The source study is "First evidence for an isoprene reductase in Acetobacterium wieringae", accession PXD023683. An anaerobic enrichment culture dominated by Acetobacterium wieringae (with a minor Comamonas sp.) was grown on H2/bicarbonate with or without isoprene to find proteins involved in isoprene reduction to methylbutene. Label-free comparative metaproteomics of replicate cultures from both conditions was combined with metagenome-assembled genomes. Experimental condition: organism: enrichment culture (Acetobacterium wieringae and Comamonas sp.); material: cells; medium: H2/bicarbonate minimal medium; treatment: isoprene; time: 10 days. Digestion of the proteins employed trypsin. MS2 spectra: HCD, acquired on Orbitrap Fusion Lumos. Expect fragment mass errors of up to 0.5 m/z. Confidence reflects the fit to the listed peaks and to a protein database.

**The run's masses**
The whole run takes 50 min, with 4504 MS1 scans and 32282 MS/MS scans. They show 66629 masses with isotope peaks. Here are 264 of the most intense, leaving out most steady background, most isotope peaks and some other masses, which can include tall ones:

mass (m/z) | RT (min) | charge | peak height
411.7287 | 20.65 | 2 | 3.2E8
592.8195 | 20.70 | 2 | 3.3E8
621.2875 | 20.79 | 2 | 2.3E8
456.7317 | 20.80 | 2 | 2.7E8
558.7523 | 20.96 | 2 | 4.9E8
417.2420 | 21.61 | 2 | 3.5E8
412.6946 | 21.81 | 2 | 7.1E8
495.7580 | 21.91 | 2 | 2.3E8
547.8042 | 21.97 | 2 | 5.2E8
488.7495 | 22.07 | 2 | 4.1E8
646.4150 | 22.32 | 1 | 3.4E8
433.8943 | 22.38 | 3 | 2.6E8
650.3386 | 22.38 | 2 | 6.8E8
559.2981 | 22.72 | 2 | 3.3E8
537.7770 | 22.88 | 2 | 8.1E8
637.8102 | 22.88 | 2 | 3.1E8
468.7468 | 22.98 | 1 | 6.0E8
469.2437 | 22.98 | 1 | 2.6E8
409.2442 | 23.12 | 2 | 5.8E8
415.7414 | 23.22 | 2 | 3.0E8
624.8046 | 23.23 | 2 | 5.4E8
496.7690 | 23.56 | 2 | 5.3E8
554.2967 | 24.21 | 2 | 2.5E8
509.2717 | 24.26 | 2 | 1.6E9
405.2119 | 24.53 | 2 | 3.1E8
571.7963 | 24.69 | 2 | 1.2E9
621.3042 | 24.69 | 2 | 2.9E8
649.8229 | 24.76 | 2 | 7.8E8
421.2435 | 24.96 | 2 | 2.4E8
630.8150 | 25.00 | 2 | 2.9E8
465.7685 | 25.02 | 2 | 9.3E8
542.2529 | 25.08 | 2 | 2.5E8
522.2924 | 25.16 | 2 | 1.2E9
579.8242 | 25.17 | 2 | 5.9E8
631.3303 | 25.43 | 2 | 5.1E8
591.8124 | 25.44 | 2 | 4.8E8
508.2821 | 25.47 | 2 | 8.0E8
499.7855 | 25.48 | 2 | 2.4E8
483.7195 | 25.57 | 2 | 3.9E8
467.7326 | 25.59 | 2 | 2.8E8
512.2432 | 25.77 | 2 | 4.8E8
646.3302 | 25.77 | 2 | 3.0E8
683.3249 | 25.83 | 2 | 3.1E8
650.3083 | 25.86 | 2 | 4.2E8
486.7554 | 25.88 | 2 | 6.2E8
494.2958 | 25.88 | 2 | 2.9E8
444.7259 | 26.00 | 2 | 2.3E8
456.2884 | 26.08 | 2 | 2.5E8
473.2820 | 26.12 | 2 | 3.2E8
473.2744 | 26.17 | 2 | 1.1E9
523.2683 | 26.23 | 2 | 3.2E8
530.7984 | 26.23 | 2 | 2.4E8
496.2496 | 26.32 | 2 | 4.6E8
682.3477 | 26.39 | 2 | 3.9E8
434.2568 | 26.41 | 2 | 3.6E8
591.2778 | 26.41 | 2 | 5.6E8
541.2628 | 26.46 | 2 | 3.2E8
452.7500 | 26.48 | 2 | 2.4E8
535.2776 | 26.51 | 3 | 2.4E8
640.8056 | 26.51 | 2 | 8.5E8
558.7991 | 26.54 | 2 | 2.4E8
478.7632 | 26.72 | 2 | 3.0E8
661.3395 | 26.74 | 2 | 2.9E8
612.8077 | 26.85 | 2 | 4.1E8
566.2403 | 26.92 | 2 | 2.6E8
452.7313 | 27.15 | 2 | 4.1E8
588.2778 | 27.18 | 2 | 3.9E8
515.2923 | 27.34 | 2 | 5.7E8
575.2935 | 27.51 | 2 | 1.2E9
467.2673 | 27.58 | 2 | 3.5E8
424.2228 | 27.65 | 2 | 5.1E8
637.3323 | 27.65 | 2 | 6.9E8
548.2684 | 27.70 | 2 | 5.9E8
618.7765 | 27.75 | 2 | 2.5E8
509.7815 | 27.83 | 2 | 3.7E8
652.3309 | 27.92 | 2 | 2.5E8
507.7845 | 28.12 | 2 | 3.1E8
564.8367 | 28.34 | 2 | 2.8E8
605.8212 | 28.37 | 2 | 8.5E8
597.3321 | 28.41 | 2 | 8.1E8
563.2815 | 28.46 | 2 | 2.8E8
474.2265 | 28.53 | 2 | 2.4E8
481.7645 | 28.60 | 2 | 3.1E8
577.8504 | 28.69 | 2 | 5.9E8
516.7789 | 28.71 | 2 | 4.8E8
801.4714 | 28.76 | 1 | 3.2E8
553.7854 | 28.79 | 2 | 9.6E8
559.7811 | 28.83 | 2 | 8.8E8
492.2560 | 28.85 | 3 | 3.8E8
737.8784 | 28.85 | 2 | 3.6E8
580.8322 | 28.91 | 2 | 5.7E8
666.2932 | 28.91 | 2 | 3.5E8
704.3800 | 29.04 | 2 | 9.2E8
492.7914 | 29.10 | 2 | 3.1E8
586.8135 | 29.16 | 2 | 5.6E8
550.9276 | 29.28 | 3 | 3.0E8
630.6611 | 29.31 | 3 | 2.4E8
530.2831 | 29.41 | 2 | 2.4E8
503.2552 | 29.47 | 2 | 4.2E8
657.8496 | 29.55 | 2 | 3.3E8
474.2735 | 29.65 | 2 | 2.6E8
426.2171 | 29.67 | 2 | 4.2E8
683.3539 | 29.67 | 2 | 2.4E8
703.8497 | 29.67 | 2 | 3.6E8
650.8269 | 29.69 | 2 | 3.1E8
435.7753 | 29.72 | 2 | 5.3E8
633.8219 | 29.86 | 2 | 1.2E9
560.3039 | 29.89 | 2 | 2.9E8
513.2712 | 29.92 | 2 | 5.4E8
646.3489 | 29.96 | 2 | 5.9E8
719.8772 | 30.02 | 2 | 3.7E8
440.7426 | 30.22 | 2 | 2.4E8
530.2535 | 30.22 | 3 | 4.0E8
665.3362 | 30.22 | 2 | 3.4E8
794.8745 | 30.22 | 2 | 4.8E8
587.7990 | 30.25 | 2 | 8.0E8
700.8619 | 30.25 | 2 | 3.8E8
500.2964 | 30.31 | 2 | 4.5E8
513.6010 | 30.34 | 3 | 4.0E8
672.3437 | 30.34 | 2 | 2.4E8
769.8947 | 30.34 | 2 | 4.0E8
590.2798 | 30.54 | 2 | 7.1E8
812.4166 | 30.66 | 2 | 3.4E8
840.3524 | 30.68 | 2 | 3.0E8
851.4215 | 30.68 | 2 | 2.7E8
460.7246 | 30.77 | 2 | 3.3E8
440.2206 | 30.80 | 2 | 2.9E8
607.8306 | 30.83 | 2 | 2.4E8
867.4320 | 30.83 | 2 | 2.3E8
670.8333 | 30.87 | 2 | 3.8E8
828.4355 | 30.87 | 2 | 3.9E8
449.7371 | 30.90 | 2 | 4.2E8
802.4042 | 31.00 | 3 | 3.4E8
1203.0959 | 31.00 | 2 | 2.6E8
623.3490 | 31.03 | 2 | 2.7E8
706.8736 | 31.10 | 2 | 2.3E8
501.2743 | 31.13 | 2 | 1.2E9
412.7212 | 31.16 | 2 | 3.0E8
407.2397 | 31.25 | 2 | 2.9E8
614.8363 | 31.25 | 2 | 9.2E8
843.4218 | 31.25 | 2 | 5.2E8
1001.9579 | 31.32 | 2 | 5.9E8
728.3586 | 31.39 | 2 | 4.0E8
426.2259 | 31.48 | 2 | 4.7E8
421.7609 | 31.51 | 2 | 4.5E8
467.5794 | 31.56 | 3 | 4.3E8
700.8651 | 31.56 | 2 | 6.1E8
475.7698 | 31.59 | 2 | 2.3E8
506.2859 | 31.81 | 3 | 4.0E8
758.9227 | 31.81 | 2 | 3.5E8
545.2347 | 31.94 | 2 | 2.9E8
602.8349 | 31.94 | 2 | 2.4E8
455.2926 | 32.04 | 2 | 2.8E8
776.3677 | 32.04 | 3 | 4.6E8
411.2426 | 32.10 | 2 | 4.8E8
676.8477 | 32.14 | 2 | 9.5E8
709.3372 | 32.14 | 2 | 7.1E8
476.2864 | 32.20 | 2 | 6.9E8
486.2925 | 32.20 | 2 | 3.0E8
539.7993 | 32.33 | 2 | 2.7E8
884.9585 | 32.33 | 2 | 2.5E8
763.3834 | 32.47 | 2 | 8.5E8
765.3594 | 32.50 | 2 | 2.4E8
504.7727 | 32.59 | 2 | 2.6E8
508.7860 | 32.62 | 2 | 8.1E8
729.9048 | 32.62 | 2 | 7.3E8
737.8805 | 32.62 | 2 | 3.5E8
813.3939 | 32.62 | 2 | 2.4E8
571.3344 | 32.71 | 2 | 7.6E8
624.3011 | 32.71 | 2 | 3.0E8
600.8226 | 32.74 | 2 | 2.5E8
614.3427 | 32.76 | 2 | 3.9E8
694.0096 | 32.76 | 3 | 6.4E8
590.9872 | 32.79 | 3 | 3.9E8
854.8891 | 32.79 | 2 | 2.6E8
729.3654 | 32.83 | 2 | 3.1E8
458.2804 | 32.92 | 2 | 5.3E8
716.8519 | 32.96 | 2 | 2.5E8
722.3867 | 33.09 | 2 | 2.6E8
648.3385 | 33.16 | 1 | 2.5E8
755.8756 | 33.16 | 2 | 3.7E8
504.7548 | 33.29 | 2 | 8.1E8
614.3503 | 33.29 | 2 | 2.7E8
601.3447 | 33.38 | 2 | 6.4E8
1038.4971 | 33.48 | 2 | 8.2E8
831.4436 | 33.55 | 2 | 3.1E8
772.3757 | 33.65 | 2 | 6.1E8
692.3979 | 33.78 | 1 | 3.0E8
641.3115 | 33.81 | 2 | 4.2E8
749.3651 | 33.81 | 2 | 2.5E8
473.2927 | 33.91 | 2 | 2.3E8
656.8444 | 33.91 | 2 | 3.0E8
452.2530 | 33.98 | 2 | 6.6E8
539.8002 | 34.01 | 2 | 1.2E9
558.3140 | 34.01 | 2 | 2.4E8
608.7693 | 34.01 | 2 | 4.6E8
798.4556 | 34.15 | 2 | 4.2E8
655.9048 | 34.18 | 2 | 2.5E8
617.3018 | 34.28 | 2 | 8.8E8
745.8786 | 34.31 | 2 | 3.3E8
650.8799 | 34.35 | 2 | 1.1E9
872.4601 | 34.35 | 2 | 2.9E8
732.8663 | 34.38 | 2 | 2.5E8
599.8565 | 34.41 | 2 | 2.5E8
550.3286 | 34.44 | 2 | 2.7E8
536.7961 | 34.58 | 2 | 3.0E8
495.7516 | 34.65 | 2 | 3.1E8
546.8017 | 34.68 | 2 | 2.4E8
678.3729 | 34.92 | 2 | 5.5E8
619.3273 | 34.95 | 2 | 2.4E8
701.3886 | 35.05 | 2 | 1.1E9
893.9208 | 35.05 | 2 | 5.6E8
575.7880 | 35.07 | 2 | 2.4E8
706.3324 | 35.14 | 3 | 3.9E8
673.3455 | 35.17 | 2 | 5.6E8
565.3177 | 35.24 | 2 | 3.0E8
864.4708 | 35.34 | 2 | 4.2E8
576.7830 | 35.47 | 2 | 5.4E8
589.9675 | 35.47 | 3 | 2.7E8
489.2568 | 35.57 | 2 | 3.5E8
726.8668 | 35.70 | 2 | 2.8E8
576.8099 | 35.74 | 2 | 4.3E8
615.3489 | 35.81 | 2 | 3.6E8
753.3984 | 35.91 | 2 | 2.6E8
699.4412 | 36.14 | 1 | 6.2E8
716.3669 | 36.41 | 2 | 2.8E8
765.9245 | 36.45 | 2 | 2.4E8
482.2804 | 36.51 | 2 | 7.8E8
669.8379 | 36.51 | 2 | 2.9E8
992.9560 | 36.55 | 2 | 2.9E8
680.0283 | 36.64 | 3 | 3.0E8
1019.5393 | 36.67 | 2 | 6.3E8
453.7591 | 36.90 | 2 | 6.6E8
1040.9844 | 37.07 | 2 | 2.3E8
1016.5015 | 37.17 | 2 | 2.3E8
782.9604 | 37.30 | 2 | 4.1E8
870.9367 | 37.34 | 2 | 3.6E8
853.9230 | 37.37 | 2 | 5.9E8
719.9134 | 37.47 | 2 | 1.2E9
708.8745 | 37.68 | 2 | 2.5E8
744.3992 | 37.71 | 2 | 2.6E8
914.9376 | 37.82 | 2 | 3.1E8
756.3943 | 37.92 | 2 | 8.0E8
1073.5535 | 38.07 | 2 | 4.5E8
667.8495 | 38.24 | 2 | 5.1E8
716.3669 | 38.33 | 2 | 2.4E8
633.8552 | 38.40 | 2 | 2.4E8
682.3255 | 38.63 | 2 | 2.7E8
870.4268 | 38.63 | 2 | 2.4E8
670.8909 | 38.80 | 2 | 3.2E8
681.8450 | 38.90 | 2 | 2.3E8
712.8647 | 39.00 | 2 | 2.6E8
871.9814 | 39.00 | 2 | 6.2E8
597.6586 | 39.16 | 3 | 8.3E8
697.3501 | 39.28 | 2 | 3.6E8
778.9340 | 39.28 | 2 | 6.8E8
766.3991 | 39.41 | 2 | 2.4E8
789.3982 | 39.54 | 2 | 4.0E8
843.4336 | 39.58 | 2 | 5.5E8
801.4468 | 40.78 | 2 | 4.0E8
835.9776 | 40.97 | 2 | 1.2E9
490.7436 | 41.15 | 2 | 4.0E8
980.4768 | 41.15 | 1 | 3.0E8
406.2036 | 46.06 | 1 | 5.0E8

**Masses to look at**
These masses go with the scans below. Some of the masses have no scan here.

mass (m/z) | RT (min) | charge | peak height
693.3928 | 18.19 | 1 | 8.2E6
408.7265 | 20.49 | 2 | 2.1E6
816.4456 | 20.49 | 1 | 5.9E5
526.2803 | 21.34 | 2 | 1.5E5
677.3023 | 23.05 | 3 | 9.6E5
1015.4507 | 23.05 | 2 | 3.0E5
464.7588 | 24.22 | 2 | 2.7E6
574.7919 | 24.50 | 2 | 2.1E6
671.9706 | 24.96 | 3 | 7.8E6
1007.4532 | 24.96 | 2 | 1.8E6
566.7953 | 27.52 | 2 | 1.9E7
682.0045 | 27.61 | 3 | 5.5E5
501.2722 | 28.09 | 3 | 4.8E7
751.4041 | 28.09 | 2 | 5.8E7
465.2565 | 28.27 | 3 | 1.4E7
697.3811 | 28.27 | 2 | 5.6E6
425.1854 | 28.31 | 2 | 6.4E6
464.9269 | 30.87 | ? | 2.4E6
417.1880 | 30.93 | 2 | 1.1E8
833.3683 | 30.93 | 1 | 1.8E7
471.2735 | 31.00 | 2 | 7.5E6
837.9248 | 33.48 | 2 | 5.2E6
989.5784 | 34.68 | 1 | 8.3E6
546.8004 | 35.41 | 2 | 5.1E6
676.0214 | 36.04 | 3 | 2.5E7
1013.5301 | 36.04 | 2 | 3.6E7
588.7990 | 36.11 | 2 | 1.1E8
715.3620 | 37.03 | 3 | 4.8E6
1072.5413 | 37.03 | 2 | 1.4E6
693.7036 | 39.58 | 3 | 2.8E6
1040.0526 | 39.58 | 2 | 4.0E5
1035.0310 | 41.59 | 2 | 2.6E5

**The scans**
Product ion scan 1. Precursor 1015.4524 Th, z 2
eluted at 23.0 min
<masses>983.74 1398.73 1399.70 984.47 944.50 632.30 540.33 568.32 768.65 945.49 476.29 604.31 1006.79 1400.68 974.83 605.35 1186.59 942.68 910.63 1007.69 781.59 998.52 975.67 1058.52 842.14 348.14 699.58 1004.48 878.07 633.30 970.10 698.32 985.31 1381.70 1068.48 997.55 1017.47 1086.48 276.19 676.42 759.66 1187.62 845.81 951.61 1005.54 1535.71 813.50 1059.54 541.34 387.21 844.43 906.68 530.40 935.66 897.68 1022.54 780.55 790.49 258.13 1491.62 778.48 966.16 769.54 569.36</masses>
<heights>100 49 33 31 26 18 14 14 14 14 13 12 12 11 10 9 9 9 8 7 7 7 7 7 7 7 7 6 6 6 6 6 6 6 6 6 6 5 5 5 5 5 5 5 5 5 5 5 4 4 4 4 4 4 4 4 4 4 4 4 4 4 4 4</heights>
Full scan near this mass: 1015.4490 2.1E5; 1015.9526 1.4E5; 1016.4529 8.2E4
Best hit: AM(+15.99)EFHPDKNPGNAEAEEK (prob. 99%)
Identified fragments:
y13	1398.73
y13 isotope	1399.70
y9	944.50
b5	632.30
y14++	768.65
y9 isotope	945.49
y4	476.29
a5	604.31
precursor-H2O++	1006.79
y5	605.35
y11	1186.59
b17++	942.68
b3	348.14
b5 isotope	633.30
y13-NH3	1381.70
b9-H2O	1068.48
b9	1086.48
y2	276.19
y6	676.42
y11 isotope	1187.62
y14	1535.71
y3-H2O	387.21
b7	844.43
y7	790.49
y2-H2O	258.13

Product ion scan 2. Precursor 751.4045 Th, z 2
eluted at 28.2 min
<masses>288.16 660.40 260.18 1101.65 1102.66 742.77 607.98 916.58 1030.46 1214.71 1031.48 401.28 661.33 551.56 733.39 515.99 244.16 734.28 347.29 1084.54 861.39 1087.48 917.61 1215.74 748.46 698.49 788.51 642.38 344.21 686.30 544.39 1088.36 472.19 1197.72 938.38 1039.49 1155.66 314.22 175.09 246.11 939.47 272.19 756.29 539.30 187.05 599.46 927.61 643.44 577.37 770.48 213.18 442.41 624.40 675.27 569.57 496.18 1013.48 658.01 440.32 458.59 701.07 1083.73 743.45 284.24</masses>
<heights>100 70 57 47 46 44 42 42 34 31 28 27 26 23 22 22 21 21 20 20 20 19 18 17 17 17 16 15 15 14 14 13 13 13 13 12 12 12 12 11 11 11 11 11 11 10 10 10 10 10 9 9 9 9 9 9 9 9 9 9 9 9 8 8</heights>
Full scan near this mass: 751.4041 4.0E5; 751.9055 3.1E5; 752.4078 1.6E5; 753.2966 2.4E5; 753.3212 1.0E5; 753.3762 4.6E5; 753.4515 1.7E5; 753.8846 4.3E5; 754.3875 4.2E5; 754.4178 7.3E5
Best hit: TWLANGAKPTDTVK (prob. 99%)
Identified fragments:
b2	288.16
y6	660.40
a2	260.18
y11	1101.65
precursor-H2O++	742.77
y12++	607.98
y9	916.58
y10	1030.46
y12	1214.71
y10 isotope	1031.48
b3	401.28
y6 isotope	661.33
y11++	551.56
y10++	515.99
y3	347.29
y9 isotope	917.61
y12 isotope	1215.74
y7	788.51
y6-H2O	642.38
b4	472.19
y12-NH3	1197.72
b11	1155.66
y2	246.11
y7-H2O	770.48
y13++	701.07

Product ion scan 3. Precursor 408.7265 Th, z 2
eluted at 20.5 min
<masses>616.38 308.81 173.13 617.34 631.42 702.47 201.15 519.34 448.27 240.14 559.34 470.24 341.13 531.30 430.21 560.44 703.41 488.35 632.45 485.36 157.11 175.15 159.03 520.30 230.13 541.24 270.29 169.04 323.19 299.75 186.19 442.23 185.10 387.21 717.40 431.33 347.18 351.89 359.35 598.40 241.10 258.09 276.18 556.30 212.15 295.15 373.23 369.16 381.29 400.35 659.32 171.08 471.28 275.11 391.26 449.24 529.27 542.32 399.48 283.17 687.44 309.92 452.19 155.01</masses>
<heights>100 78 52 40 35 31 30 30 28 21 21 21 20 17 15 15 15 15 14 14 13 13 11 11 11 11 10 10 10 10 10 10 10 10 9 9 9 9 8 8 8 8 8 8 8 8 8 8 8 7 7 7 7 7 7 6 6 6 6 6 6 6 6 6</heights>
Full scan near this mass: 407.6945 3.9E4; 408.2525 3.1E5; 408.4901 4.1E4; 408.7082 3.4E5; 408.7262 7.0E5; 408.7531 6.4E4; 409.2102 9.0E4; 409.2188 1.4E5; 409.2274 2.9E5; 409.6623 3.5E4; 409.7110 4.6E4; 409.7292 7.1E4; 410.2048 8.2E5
Best hit: VTPATAEK (prob. 90%)
Identified fragments:
y6	616.38
y6++	308.81
a2	173.13
y6 isotope	617.34
b2	201.15
y5	519.34
y4	448.27
b5	470.24
y4-H2O	430.21
y5 isotope	520.30
b6	541.24
a3	270.29
y7	717.40
y3	347.18
y7++	359.35
y2	276.18
b4	369.16
b5 isotope	471.28
y4 isotope	449.24
b5-H2O	452.19

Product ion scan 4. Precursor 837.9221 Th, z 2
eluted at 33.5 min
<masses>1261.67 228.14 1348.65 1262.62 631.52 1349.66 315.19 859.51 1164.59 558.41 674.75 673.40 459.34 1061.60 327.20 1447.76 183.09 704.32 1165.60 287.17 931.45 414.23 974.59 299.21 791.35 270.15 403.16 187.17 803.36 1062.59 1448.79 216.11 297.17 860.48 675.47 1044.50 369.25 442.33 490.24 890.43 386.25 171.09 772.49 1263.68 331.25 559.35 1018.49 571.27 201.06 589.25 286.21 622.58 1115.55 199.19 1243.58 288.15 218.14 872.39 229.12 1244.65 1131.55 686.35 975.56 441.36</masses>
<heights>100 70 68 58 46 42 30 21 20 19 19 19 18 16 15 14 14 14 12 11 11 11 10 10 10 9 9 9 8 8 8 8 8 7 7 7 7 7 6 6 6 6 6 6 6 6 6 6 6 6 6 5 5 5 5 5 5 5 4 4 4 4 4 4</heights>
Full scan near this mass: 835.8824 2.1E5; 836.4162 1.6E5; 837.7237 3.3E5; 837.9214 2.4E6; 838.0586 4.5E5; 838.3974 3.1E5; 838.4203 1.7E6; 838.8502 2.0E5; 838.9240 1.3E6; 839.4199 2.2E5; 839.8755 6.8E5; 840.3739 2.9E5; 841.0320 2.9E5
Best hit: GAVVSPCSDSVDVQLAK (prob. 99%)
Identified fragments:
y12	1261.67
b3	228.14
y13	1348.65
y12 isotope	1262.62
y12++	631.52
y13 isotope	1349.66
y8	859.51
y11	1164.59
y5	558.41
y13++	674.75
y6	673.40
y4	459.34
y10	1061.60
b4	327.20
y14	1447.76
y11 isotope	1165.60
b5	414.23
y9	974.59
a4	299.21
y10 isotope	1062.59
y14 isotope	1448.79
y8 isotope	860.48
y10-NH3	1044.50
y4-NH3	442.33
a5	386.25
y7	772.49
y3	331.25
y5 isotope	559.35
y2-NH3	201.06
y12-H2O	1243.58
y2	218.14
y9 isotope	975.56
y4-H2O	441.36

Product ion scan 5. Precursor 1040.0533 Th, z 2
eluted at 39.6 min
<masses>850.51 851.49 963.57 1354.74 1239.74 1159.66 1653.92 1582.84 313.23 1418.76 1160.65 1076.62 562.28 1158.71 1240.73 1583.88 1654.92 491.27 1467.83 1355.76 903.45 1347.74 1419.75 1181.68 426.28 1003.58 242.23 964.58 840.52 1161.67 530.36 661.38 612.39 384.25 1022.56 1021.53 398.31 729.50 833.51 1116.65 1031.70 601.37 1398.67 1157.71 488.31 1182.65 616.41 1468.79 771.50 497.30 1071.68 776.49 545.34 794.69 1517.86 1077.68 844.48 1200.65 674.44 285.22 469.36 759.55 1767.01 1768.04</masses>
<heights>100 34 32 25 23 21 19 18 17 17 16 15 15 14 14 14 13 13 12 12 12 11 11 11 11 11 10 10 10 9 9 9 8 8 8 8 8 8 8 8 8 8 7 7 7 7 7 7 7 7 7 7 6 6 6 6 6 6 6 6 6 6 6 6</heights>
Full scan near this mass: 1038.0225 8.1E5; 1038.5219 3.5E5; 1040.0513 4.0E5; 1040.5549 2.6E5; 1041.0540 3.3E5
Best hit: AGIALADLDYIIPHQANQR (prob. 99%)
Identified fragments:
y7	850.51
y7 isotope	851.49
y8	963.57
y11	1354.74
y10	1239.74
y14	1653.92
y13	1582.84
b4	313.23
y9	1076.62
y10 isotope	1240.73
y13 isotope	1583.88
y14 isotope	1654.92
y12	1467.83
y11 isotope	1355.76
b5	426.28
b10	1003.58
b3	242.23
y8 isotope	964.58
b9	840.52
b7	612.39
a5	398.31
y7-NH3	833.51
b11	1116.65
y4	488.31
y5	616.41
y12 isotope	1468.79
b6	497.30
y9 isotope	1077.68
a6	469.36
y15	1767.01
y15 isotope	1768.04

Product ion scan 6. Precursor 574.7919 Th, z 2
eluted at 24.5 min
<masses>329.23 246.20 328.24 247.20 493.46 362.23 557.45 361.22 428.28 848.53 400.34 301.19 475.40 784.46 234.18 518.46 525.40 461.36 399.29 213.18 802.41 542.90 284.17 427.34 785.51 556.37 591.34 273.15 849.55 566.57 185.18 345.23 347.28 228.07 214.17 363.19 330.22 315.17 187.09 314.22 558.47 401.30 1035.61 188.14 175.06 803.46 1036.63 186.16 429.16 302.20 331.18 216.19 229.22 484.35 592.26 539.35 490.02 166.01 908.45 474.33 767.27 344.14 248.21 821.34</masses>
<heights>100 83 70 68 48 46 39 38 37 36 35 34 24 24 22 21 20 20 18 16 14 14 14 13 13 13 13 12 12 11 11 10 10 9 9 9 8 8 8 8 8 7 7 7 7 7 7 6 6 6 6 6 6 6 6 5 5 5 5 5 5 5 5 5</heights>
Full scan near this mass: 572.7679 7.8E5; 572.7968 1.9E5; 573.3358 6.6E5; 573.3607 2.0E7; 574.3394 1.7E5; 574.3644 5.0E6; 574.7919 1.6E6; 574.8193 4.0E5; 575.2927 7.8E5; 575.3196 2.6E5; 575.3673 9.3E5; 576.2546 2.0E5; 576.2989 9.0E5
Best hit: YHGM(+15.99)SPIISK (prob. 98%)
Identified fragments:
y3-H2O	329.23
y9++	493.46
y5	557.45
y8	848.53
b2	301.19
b7-H2O	784.46
y2	234.18
b7	802.41
b2-NH3	284.17
b7-H2O isotope	785.51
a2	273.15
y8 isotope	849.55
b6++	345.23
y3	347.28
y5 isotope	558.47
b7 isotope	803.46
y2-H2O	216.19
y9-H2O++	484.35
b5	592.26
y5-H2O	539.35

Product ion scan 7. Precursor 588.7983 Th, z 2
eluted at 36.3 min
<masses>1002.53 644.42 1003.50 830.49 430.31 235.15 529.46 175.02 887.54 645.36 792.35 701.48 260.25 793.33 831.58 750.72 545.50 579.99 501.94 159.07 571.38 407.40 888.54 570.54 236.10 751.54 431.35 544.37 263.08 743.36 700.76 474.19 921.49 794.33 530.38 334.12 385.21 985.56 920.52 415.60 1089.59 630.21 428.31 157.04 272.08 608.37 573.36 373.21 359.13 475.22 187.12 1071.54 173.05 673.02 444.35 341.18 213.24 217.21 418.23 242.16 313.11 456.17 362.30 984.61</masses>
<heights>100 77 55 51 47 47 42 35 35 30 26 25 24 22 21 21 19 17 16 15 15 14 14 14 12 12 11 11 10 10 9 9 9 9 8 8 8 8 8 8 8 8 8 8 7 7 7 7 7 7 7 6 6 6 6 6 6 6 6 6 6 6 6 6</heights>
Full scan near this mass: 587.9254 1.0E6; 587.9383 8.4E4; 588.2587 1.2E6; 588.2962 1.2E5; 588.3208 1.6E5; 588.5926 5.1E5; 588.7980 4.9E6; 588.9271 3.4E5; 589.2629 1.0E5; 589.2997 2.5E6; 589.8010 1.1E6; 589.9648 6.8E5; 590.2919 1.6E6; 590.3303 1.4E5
Best hit: SSN(+0.98)GWDVGLLK (prob. 98%)
Identified fragments:
y9	1002.53
y6	644.42
y9 isotope	1003.50
y7	830.49
y4	430.31
y5	529.46
b2	175.02
y8	887.54
y6 isotope	645.36
y2	260.25
y7 isotope	831.58
y10++	545.50
precursor-H2O++	579.99
y9++	501.94
W immonium	159.07
y8 isotope	888.54
y4 isotope	431.35
y5 isotope	530.38
y9-NH3	985.56
y10	1089.59
b6-H2O	630.21
b2-H2O	157.04
b3-H2O	272.08
y3	373.21
y10-H2O	1071.54
y8++	444.35
y2-H2O	242.16
y9-H2O	984.61

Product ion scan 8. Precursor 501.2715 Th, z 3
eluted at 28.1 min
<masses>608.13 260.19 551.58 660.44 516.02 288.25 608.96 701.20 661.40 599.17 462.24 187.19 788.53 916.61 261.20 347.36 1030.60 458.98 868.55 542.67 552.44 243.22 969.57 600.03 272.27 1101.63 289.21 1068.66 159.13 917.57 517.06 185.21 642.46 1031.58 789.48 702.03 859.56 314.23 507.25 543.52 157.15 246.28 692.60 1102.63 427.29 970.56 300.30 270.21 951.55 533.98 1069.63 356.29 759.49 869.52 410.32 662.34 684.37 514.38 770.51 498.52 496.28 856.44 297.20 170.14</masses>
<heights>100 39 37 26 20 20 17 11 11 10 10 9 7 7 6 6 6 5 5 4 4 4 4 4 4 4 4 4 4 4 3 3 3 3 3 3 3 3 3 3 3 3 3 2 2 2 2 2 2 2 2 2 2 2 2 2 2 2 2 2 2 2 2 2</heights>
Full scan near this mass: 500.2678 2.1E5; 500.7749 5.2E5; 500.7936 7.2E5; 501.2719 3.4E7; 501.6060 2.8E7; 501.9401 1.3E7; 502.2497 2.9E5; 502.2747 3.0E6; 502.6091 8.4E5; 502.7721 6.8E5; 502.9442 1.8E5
Same neutral mass as scan 2, at another charge and at about the same time. The peaks in common include scan 2's y7, y9, y10, y10++, y11, y11++, y12++ and y13++.
Best hit: TWLANGAKPTDTVK (prob. 99%)
Identified fragments:
y12++	608.13
a2	260.19
y11++	551.58
y6	660.44
y10++	516.02
b2	288.25
y13++	701.20
y6 isotope	661.40
y12-H2O++	599.17
y4	462.24
y7	788.53
y9	916.61
y3	347.36
y10	1030.60
y9++	458.98
y11	1101.63
W immonium	159.13
y9 isotope	917.57
y6-H2O	642.46
y10 isotope	1031.58
y7 isotope	789.48
y8	859.56
y2	246.28
y11 isotope	1102.63

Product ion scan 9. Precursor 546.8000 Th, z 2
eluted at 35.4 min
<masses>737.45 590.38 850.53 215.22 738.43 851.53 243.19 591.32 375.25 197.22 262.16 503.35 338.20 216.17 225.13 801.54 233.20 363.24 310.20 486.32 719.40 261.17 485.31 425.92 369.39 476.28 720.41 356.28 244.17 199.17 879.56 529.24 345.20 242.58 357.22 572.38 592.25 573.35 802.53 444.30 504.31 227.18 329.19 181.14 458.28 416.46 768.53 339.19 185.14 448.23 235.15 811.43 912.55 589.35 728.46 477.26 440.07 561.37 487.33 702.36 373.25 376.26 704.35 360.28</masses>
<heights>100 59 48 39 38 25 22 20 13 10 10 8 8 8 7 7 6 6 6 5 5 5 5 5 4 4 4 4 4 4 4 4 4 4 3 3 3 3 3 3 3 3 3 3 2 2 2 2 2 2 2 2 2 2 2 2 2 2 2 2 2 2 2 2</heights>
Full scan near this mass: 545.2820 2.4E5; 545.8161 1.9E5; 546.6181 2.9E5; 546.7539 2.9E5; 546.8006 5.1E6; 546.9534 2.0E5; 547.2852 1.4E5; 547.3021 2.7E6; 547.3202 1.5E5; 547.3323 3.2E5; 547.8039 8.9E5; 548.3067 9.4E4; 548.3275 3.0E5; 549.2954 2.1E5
Best hit: ELIFSQLDK (prob. 99%)
Identified fragments:
y6	737.45
y5	590.38
y7	850.53
a2	215.22
y6 isotope	738.43
y7 isotope	851.53
b2	243.19
y5 isotope	591.32
y3	375.25
y2	262.16
y4 or b4	503.35
b3-H2O	338.20
b2-H2O	225.13
y6-H2O	719.40
b3	356.28
y3 isotope	376.26

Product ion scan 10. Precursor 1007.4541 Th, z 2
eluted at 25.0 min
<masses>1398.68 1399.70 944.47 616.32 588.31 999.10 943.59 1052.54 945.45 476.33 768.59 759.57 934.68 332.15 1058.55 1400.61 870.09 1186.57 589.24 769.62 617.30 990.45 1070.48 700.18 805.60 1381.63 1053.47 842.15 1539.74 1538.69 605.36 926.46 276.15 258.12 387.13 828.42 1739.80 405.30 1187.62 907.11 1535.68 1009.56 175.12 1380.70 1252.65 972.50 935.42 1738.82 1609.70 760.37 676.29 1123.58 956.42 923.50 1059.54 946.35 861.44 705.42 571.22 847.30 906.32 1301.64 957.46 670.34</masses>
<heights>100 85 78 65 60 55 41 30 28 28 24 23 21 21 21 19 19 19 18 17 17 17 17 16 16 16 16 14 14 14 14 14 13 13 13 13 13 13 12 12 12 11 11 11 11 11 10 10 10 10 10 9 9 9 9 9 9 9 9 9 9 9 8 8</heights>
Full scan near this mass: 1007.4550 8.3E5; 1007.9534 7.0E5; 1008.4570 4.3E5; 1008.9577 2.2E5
Against scan 1, the neutral mass is about 16.00 Da lighter. Recurring here: scan 1's y4, y5, y6, y9, y11, y13, y14 and y14++. Shifted by that mass: scan 1's b3 to 332.15, b5 to 616.32, b7 to 828.42, b9 to 1070.48.
Best hit: AMEFHPDKNPGNAEAEEK (prob. 99%)
Identified fragments:
y13	1398.68
y13 isotope	1399.70
y9	944.47
b5	616.32
a5 or y5-NH3	588.31
b9-H2O	1052.54
y9 isotope	945.45
y4	476.33
y14++	768.59
y14-H2O++	759.57
b3	332.15
y10	1058.55
b16++	870.09
y11	1186.57
b5 isotope	617.30
b9	1070.48
b15++	805.60
y13-NH3 or a13	1381.63
y15++	842.15
b14 isotope	1539.74
b14	1538.69
y5	605.36
y9-H2O	926.46
y2	276.15
y2-H2O	258.12
b7	828.42
b16 isotope	1739.80
y3	405.30
y11 isotope	1187.62
y14	1535.68
a2	175.12
y13-H2O	1380.70
b16	1738.82
b15	1609.70
y6	676.29
b8	956.42
y10 isotope	1059.54
b13++	705.42
y8	847.30
y12	1301.64

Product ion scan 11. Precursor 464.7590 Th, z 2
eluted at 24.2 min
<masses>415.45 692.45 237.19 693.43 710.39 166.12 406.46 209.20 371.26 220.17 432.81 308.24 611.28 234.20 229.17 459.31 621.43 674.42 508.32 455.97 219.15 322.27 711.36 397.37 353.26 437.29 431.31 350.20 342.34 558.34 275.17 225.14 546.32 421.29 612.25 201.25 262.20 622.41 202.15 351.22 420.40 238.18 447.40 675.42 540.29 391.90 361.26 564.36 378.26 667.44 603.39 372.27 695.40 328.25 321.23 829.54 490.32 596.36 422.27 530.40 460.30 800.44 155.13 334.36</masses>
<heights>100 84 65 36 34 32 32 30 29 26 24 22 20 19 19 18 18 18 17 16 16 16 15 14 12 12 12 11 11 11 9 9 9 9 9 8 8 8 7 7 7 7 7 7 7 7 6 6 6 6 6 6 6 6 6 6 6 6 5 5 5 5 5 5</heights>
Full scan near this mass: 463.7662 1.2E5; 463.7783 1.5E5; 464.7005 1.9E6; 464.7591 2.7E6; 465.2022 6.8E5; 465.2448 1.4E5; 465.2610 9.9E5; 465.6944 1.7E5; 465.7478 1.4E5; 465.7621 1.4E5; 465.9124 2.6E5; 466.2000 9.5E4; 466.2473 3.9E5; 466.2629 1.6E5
Best hit: VHALHHSK (prob. 99%)
Identified fragments:
y7++	415.45
y6	692.45
b2	237.19
y6 isotope	693.43
y7-H2O++	406.46
a2	209.20
y3	371.26
b3	308.24
y2	234.20
y5	621.43
y6-H2O	674.42
y4	508.32
precursor-H2O++	455.97
b2-H2O	219.15
y3-H2O	353.26
b5	558.34
b4	421.29
y5 isotope	622.41
b5-H2O	540.29
a6	667.44
y5-H2O	603.39
y3 isotope	372.27
b6	695.40
y7	829.54
y4-H2O	490.32
a5	530.40

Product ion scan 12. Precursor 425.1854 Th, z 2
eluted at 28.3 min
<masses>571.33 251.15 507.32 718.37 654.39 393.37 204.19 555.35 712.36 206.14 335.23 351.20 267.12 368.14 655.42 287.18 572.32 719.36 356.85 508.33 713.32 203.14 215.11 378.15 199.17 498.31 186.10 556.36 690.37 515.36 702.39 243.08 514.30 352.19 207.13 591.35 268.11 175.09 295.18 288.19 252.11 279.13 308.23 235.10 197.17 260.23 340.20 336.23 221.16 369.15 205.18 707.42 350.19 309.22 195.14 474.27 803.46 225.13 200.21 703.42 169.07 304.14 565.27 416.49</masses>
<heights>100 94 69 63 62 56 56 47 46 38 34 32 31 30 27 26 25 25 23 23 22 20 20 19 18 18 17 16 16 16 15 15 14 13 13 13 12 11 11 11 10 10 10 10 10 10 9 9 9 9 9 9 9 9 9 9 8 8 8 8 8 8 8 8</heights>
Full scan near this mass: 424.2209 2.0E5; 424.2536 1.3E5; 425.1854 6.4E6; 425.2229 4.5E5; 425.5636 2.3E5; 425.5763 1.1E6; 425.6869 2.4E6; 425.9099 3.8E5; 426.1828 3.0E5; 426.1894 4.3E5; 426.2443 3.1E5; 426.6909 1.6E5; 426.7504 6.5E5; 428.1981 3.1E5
Best hit: M(+15.99)FGYMGK (prob. 70%) or MFGYM(+15.99)GK (prob. 30%)
The fragments leave the site open.
Identified fragments under the best match:
y2	204.19
y5	555.35
y3	335.23
a2	267.12
y4	498.31
y2-H2O	186.10
y5 isotope	556.36
b4	515.36
y6	702.39
b2	295.18
precursor-H2O++	416.49

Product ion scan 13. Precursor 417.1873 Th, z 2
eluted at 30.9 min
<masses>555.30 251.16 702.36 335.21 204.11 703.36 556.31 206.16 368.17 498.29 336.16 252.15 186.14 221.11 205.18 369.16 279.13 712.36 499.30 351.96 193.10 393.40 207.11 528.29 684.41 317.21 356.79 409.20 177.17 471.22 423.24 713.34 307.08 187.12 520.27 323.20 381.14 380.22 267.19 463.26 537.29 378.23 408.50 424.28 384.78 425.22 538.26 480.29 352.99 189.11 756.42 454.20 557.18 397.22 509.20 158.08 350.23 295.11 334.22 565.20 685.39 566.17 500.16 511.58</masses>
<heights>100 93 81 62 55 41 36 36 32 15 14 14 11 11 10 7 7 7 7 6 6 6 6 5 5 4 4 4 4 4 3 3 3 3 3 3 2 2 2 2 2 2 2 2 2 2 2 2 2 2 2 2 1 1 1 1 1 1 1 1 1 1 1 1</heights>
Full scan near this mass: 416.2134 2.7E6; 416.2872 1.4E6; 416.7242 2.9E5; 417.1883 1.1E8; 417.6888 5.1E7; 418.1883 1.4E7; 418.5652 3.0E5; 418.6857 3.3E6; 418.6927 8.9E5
Best hit: MFGYMGK (prob. 99%)
Identified fragments:
y5	555.30
a2	251.16
y6	702.36
y3	335.21
y2	204.11
y6 isotope	703.36
y5 isotope	556.31
y4	498.29
b3	336.16
y2-H2O	186.14
b2	279.13
y3-H2O	317.21
a4	471.22
y5-H2O	537.29

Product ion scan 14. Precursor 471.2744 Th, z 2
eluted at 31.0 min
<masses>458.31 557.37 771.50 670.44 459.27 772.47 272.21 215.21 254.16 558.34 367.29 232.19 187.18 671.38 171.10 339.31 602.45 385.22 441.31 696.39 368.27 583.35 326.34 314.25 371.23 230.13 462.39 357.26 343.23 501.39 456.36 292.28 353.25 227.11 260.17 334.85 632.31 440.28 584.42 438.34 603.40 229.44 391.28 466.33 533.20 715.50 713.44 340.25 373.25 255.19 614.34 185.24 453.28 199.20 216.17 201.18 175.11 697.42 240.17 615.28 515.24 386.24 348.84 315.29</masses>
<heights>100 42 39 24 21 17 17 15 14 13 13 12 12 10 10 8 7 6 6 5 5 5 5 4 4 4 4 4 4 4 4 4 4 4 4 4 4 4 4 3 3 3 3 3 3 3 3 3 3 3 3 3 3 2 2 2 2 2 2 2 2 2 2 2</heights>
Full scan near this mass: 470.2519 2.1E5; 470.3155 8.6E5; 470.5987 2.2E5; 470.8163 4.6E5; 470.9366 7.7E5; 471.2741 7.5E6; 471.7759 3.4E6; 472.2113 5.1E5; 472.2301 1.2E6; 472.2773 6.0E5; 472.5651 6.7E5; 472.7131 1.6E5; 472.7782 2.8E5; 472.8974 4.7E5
Best hit: GITLVPEGR (prob. 95%)
Identified fragments:
y4	458.31
y5	557.37
y7	771.50
y6	670.44
y4 isotope	459.27
y7 isotope	772.47
b3	272.21
y2-NH3	215.21
b3-H2O	254.16
y5 isotope	558.34
b4-H2O	367.29
y2	232.19
y6 isotope	671.38
b2	171.10
b4	385.22
y3-H2O	343.23
y4-H2O	440.28
b5-H2O	466.33
y1	175.11

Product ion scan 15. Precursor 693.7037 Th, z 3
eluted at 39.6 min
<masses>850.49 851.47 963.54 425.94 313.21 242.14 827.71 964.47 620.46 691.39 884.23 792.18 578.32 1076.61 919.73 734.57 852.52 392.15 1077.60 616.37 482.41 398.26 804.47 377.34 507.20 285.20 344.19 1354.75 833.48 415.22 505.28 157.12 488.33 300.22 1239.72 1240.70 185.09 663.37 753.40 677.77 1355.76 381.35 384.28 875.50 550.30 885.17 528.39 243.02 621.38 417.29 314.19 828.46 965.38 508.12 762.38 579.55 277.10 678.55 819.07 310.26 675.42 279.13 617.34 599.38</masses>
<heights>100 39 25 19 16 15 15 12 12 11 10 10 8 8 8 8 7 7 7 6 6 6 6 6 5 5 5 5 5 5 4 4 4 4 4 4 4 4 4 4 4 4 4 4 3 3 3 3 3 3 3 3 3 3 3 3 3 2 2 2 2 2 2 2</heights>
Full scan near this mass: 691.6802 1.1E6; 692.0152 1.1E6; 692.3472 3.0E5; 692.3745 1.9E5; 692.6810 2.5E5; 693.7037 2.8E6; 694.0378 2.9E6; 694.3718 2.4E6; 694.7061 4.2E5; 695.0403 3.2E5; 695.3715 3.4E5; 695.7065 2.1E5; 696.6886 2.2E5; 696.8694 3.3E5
Same neutral mass as scan 5, in a different charge state and at about the same time. Recurring here: that scan's b4, y4, y5, y7, y8, y9, y10 and y11.
Best hit: AGIALADLDYIIPHQANQR (prob. 99%)
Identified fragments:
y7	850.49
y7 isotope	851.47
y8	963.54
y7++	425.94
b4	313.21
b3	242.14
y14++	827.71
y8 isotope	964.47
y10++	620.46
y15++	884.23
y13++	792.18
y9	1076.61
y16++	919.73
y12++	734.57
y9 isotope	1077.60
y5	616.37
y8++	482.41
a5	398.26
y6++	377.34
y11	1354.75
y7-NH3	833.48
y4	488.33
y10	1239.72
y6	753.40
y11++	677.77
y11 isotope	1355.76
y3	417.29
y5 isotope	617.34
y5-NH3	599.38

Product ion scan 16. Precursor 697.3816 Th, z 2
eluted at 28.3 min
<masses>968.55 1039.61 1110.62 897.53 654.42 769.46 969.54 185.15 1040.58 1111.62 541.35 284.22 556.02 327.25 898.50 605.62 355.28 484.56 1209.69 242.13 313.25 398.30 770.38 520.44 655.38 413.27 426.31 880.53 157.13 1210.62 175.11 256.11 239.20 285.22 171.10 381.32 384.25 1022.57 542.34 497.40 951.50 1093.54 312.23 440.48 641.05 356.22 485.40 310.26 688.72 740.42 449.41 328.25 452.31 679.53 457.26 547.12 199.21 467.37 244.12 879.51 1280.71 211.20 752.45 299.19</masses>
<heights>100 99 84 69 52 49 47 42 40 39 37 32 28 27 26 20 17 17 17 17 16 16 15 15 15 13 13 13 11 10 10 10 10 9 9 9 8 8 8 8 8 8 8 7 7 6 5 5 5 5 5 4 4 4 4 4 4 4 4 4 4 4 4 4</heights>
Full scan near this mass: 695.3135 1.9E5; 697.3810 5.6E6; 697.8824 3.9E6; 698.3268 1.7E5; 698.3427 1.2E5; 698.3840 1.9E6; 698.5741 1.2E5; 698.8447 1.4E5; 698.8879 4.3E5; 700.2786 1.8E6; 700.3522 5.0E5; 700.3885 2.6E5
Best hit: LAVAAAQDLGATHR (prob. 99%)
Identified fragments:
y9	968.55
y10	1039.61
y11	1110.62
y8	897.53
y6	654.42
y7	769.46
y9 isotope	969.54
b2	185.15
y10 isotope	1040.58
y11 isotope	1111.62
y5	541.35
b3	284.22
y11++	556.02
a4	327.25
y8 isotope	898.50
y12++	605.62
b4	355.28
y12	1209.69
a5	398.30
y7 isotope	770.38
y10++	520.44
y6 isotope	655.38
y3	413.27
b5	426.31
y8-NH3	880.53
y1-H2O or a2	157.13
y12 isotope	1210.62
y1	175.11
a3	256.11
y10-NH3	1022.57
y5 isotope	542.34
b6	497.40
y9-NH3	951.50
y11-NH3	1093.54
y2	312.23
y13++	641.05
b4 isotope	356.22
b8	740.42
y8++	449.41
y4-NH3	467.37
y8-H2O	879.51
y13	1280.71
y7-NH3	752.45

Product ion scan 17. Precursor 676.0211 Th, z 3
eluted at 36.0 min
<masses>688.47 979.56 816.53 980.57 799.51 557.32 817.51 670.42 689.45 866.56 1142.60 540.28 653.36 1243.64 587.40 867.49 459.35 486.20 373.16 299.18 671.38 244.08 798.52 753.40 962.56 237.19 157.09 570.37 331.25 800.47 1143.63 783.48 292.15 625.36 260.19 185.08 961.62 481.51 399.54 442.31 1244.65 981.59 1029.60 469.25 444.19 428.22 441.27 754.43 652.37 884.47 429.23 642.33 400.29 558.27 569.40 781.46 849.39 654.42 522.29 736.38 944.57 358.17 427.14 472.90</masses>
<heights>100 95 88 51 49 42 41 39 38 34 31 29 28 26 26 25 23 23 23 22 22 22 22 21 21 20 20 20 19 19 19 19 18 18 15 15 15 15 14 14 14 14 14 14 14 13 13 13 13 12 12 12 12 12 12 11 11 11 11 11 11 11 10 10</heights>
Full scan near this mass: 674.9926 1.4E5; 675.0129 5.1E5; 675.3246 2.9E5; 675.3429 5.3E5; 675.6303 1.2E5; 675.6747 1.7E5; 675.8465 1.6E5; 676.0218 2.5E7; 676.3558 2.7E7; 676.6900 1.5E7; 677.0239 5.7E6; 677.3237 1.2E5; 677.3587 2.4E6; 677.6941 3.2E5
Best hit: LANEELLTYYQTQQALK (prob. 99%)
Identified fragments:
y6	688.47
y8	979.56
y7	816.53
y8 isotope	980.57
y7-NH3 or y13++	799.51
b5	557.32
y7 isotope	817.51
y6 isotope	689.45
y9	1142.60
b5-NH3	540.28
b6-NH3	653.36
y10	1243.64
y5	587.40
y4	459.35
b3	299.18
y7-H2O	798.52
y8-NH3	962.56
y5-NH3	570.37
y3	331.25
y9 isotope	1143.63
b7	783.48
y2	260.19
b2	185.08
y4-NH3	442.31
y10 isotope	1244.65
b9-H2O	1029.60
b4	428.22
b6-H2O	652.37
b8	884.47
a4	400.29
b5 isotope	558.27
y5-H2O	569.40
b6-NH3 isotope	654.42

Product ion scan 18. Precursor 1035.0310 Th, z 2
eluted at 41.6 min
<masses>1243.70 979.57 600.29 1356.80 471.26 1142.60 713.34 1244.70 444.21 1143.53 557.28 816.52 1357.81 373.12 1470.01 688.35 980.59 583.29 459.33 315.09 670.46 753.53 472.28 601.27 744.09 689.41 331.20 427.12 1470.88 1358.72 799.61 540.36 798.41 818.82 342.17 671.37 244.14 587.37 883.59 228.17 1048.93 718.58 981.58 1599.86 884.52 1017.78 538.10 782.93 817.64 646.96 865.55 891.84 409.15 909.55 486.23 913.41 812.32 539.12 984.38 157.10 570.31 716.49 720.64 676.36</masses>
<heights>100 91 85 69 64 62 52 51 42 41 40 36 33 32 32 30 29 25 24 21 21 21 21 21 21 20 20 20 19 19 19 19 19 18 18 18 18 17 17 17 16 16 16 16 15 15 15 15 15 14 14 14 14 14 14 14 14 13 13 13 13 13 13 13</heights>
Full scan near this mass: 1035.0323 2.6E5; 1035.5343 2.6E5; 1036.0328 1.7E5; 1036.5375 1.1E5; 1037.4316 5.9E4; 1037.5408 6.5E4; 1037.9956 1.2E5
Compared with scan 17, the neutral mass is about 43.01 Da heavier. The peaks in common include that scan's y3, y4, y5, y6, y7, y8, y9 and y10. Moved by the same mass: that scan's b2 to 228.17, b3 to 342.17, b4 to 471.26, b5 to 600.29.
Best hit: (+43.01)-LANEELLTYYQTQQALK (prob. 90%)
Identified fragments:
y10	1243.70
y8	979.57
b5	600.29
y11	1356.80
b4	471.26
y9	1142.60
b6	713.34
y10 isotope	1244.70
y9 isotope	1143.53
y7	816.52
y11 isotope	1357.81
y12	1470.01
y6	688.35
y8 isotope	980.59
b5-NH3	583.29
y4	459.33
y6-H2O	670.46
b4 isotope	472.28
b5 isotope	601.27
y3	331.20
y12 isotope	1470.88
a7 or y7-H2O	798.41
b3	342.17
y5	587.37
b2	228.17
y7 isotope	817.64
b8-H2O	909.55
b1	157.10
y5-NH3	570.31

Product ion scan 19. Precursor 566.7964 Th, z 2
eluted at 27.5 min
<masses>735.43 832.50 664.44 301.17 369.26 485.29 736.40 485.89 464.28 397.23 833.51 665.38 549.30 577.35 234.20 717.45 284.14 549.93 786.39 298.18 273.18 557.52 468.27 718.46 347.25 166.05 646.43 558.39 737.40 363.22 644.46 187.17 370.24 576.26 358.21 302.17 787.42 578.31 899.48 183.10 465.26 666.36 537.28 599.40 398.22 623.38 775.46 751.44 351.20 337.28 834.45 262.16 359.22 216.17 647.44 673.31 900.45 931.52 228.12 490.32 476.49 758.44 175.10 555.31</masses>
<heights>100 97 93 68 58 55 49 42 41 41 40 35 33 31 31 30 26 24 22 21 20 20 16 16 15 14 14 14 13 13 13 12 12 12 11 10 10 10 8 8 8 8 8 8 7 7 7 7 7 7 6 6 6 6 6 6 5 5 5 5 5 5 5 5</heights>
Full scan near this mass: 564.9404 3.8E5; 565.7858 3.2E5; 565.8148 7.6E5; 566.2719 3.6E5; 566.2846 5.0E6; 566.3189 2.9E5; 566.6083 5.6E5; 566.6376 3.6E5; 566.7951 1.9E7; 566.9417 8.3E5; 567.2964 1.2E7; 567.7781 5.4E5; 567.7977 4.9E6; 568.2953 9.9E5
Against scan 6, the neutral mass is about 15.99 Da lighter. Shared peaks include that scan's b2, y2, y3 and y5. Moved by the same mass, divided by the ion's charge: that scan's b5 to 576.26, b7 to 786.39, y8 to 832.50, y9++ to 485.29.
Best hit: YHGMSPIISK (prob. 99%)
Identified fragments:
y8	832.50
b2	301.17
y9++	485.29
y8 isotope	833.51
y2	234.20
b2-NH3	284.14
b7	786.39
a2	273.18
y5	557.52
y3	347.25
y6	644.46
b5	576.26
b3	358.21
b7 isotope	787.42
b8	899.48
y7	775.46
y2-H2O	216.17
b6	673.31
b8 isotope	900.45

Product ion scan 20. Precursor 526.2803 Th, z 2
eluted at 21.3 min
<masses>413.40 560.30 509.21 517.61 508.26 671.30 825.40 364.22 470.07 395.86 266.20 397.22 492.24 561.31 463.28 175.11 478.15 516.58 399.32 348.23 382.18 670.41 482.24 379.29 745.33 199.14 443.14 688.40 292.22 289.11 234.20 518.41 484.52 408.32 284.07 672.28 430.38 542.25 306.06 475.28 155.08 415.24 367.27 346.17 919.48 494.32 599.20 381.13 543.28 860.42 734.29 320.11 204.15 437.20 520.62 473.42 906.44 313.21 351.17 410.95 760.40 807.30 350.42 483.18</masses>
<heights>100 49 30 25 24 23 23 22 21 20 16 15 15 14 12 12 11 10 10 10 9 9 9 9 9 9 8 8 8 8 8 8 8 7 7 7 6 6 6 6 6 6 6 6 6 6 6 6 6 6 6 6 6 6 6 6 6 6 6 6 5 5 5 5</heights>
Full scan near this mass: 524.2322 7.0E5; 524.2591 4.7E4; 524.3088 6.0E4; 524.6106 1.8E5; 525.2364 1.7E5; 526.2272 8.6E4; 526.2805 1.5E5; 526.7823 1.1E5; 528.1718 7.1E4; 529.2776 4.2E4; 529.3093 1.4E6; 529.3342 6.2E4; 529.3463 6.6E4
Best hit: LLHQPDNSK (prob. 99%)
Identified fragments:
y7++	413.40
y5	560.30
precursor-H2O++	517.61
y6-NH3	671.30
y7	825.40
b3	364.22
b4	492.24
y5 isotope	561.31
y4	463.28
y3	348.23
a2	199.14
y6	688.40
y2	234.20
y6-NH3 isotope	672.28
y5-H2O	542.25
b4-NH3	475.28
b3-H2O	346.17
y7-H2O	807.30

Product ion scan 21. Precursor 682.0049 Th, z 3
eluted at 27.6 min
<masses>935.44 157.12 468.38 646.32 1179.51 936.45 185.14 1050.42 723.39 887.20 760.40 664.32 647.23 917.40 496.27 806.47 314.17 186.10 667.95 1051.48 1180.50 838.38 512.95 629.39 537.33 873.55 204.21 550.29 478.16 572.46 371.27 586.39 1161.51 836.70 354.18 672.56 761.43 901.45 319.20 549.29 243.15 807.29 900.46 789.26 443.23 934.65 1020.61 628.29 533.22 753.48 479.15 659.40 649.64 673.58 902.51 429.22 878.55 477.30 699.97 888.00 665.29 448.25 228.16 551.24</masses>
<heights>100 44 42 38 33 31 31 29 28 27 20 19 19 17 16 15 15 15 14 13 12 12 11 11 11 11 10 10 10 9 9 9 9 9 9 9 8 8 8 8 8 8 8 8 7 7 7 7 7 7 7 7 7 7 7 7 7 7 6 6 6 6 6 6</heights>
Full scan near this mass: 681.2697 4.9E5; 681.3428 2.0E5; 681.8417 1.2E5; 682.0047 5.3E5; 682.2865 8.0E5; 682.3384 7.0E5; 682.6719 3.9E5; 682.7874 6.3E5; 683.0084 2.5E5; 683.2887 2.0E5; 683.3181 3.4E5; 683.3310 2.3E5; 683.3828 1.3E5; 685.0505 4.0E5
Best hit: TGITAEKHDAFINPTEDGK (prob. 99%)
Identified fragments:
b9-H2O++	468.38
y6	646.32
y16++	887.20
y7	760.40
y6 isotope	647.23
b8	838.38
b10++	512.95
y6-NH3 or y17+++	629.39
y10-H2O++	537.33
y8	873.55
y2	204.21
b11++	586.39
y15++	836.70
y12++	672.56
y7 isotope	761.43
y3	319.20
y5	549.29
y17-H2O++	934.65
y9	1020.61
y6-H2O	628.29
b9++	477.30
b13++	699.97
y4	448.25

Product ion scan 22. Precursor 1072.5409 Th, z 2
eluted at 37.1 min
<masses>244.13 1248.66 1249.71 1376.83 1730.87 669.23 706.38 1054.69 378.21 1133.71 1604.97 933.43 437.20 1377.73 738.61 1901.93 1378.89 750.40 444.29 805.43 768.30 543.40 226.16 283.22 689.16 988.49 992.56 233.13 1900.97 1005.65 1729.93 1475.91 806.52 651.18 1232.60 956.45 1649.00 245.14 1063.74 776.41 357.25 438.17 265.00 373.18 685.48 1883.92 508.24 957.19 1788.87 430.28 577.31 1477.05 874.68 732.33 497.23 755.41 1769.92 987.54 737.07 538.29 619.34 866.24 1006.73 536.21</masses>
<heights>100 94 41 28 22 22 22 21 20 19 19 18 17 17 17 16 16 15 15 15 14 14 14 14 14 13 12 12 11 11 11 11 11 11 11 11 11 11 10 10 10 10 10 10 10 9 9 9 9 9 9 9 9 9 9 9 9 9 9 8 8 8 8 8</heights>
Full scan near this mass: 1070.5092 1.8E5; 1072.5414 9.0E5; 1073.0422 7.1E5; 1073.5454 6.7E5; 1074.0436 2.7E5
Best hit: MTYTGDVKPGQFFEVSLPK (prob. 99%)
Identified fragments:
y2	244.13
y11	1248.66
y11 isotope	1249.71
y12	1376.83
y16-H2O	1730.87
b6	669.23
b3-H2O	378.21
y12 isotope	1377.73
y13++	738.61
b17 isotope	1901.93
b7-H2O	750.40
y4	444.29
b7	768.30
y5	543.40
y2-H2O	226.16
y12++	689.16
b2	233.13
b17	1900.97
y13	1475.91
b6-H2O	651.18
y17++	956.45
precursor-H2O++	1063.74
y3	357.25
b17-NH3	1883.92
y13 isotope	1477.05
b4	497.23
b13++	737.07
b5-H2O	536.21

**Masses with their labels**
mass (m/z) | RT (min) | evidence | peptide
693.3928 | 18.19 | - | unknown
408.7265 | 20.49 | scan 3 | VTPATAEK
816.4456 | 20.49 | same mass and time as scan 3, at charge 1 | VTPATAEK
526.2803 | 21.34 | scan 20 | LLHQPDNSK
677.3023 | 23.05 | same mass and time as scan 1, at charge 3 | AM(+15.99)EFHPDKNPGNAEAEEK
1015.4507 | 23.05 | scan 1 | AM(+15.99)EFHPDKNPGNAEAEEK
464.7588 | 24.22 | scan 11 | VHALHHSK
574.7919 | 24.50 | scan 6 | YHGM(+15.99)SPIISK
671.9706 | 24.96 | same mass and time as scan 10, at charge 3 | AMEFHPDKNPGNAEAEEK
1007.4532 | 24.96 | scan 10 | AMEFHPDKNPGNAEAEEK
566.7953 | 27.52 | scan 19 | YHGMSPIISK
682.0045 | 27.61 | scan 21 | TGITAEKHDAFINPTEDGK
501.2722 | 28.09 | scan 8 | TWLANGAKPTDTVK
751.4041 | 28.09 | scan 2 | TWLANGAKPTDTVK
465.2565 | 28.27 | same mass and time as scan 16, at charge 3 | LAVAAAQDLGATHR
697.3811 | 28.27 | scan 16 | LAVAAAQDLGATHR
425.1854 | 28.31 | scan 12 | M(+15.99)FGYMGK (site uncertain)
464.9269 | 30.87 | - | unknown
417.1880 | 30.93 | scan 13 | MFGYMGK
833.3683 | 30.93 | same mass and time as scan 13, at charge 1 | MFGYMGK
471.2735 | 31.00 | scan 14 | GITLVPEGR
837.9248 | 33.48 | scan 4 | GAVVSPCSDSVDVQLAK
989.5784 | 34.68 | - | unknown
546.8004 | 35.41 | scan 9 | ELIFSQLDK
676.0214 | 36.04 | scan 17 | LANEELLTYYQTQQALK
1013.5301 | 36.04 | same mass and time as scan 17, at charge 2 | LANEELLTYYQTQQALK
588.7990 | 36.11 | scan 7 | SSN(+0.98)GWDVGLLK
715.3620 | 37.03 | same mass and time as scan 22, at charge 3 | MTYTGDVKPGQFFEVSLPK
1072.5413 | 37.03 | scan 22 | MTYTGDVKPGQFFEVSLPK
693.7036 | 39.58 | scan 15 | AGIALADLDYIIPHQANQR
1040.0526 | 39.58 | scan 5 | AGIALADLDYIIPHQANQR
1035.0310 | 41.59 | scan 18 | (+43.01)-LANEELLTYYQTQQALK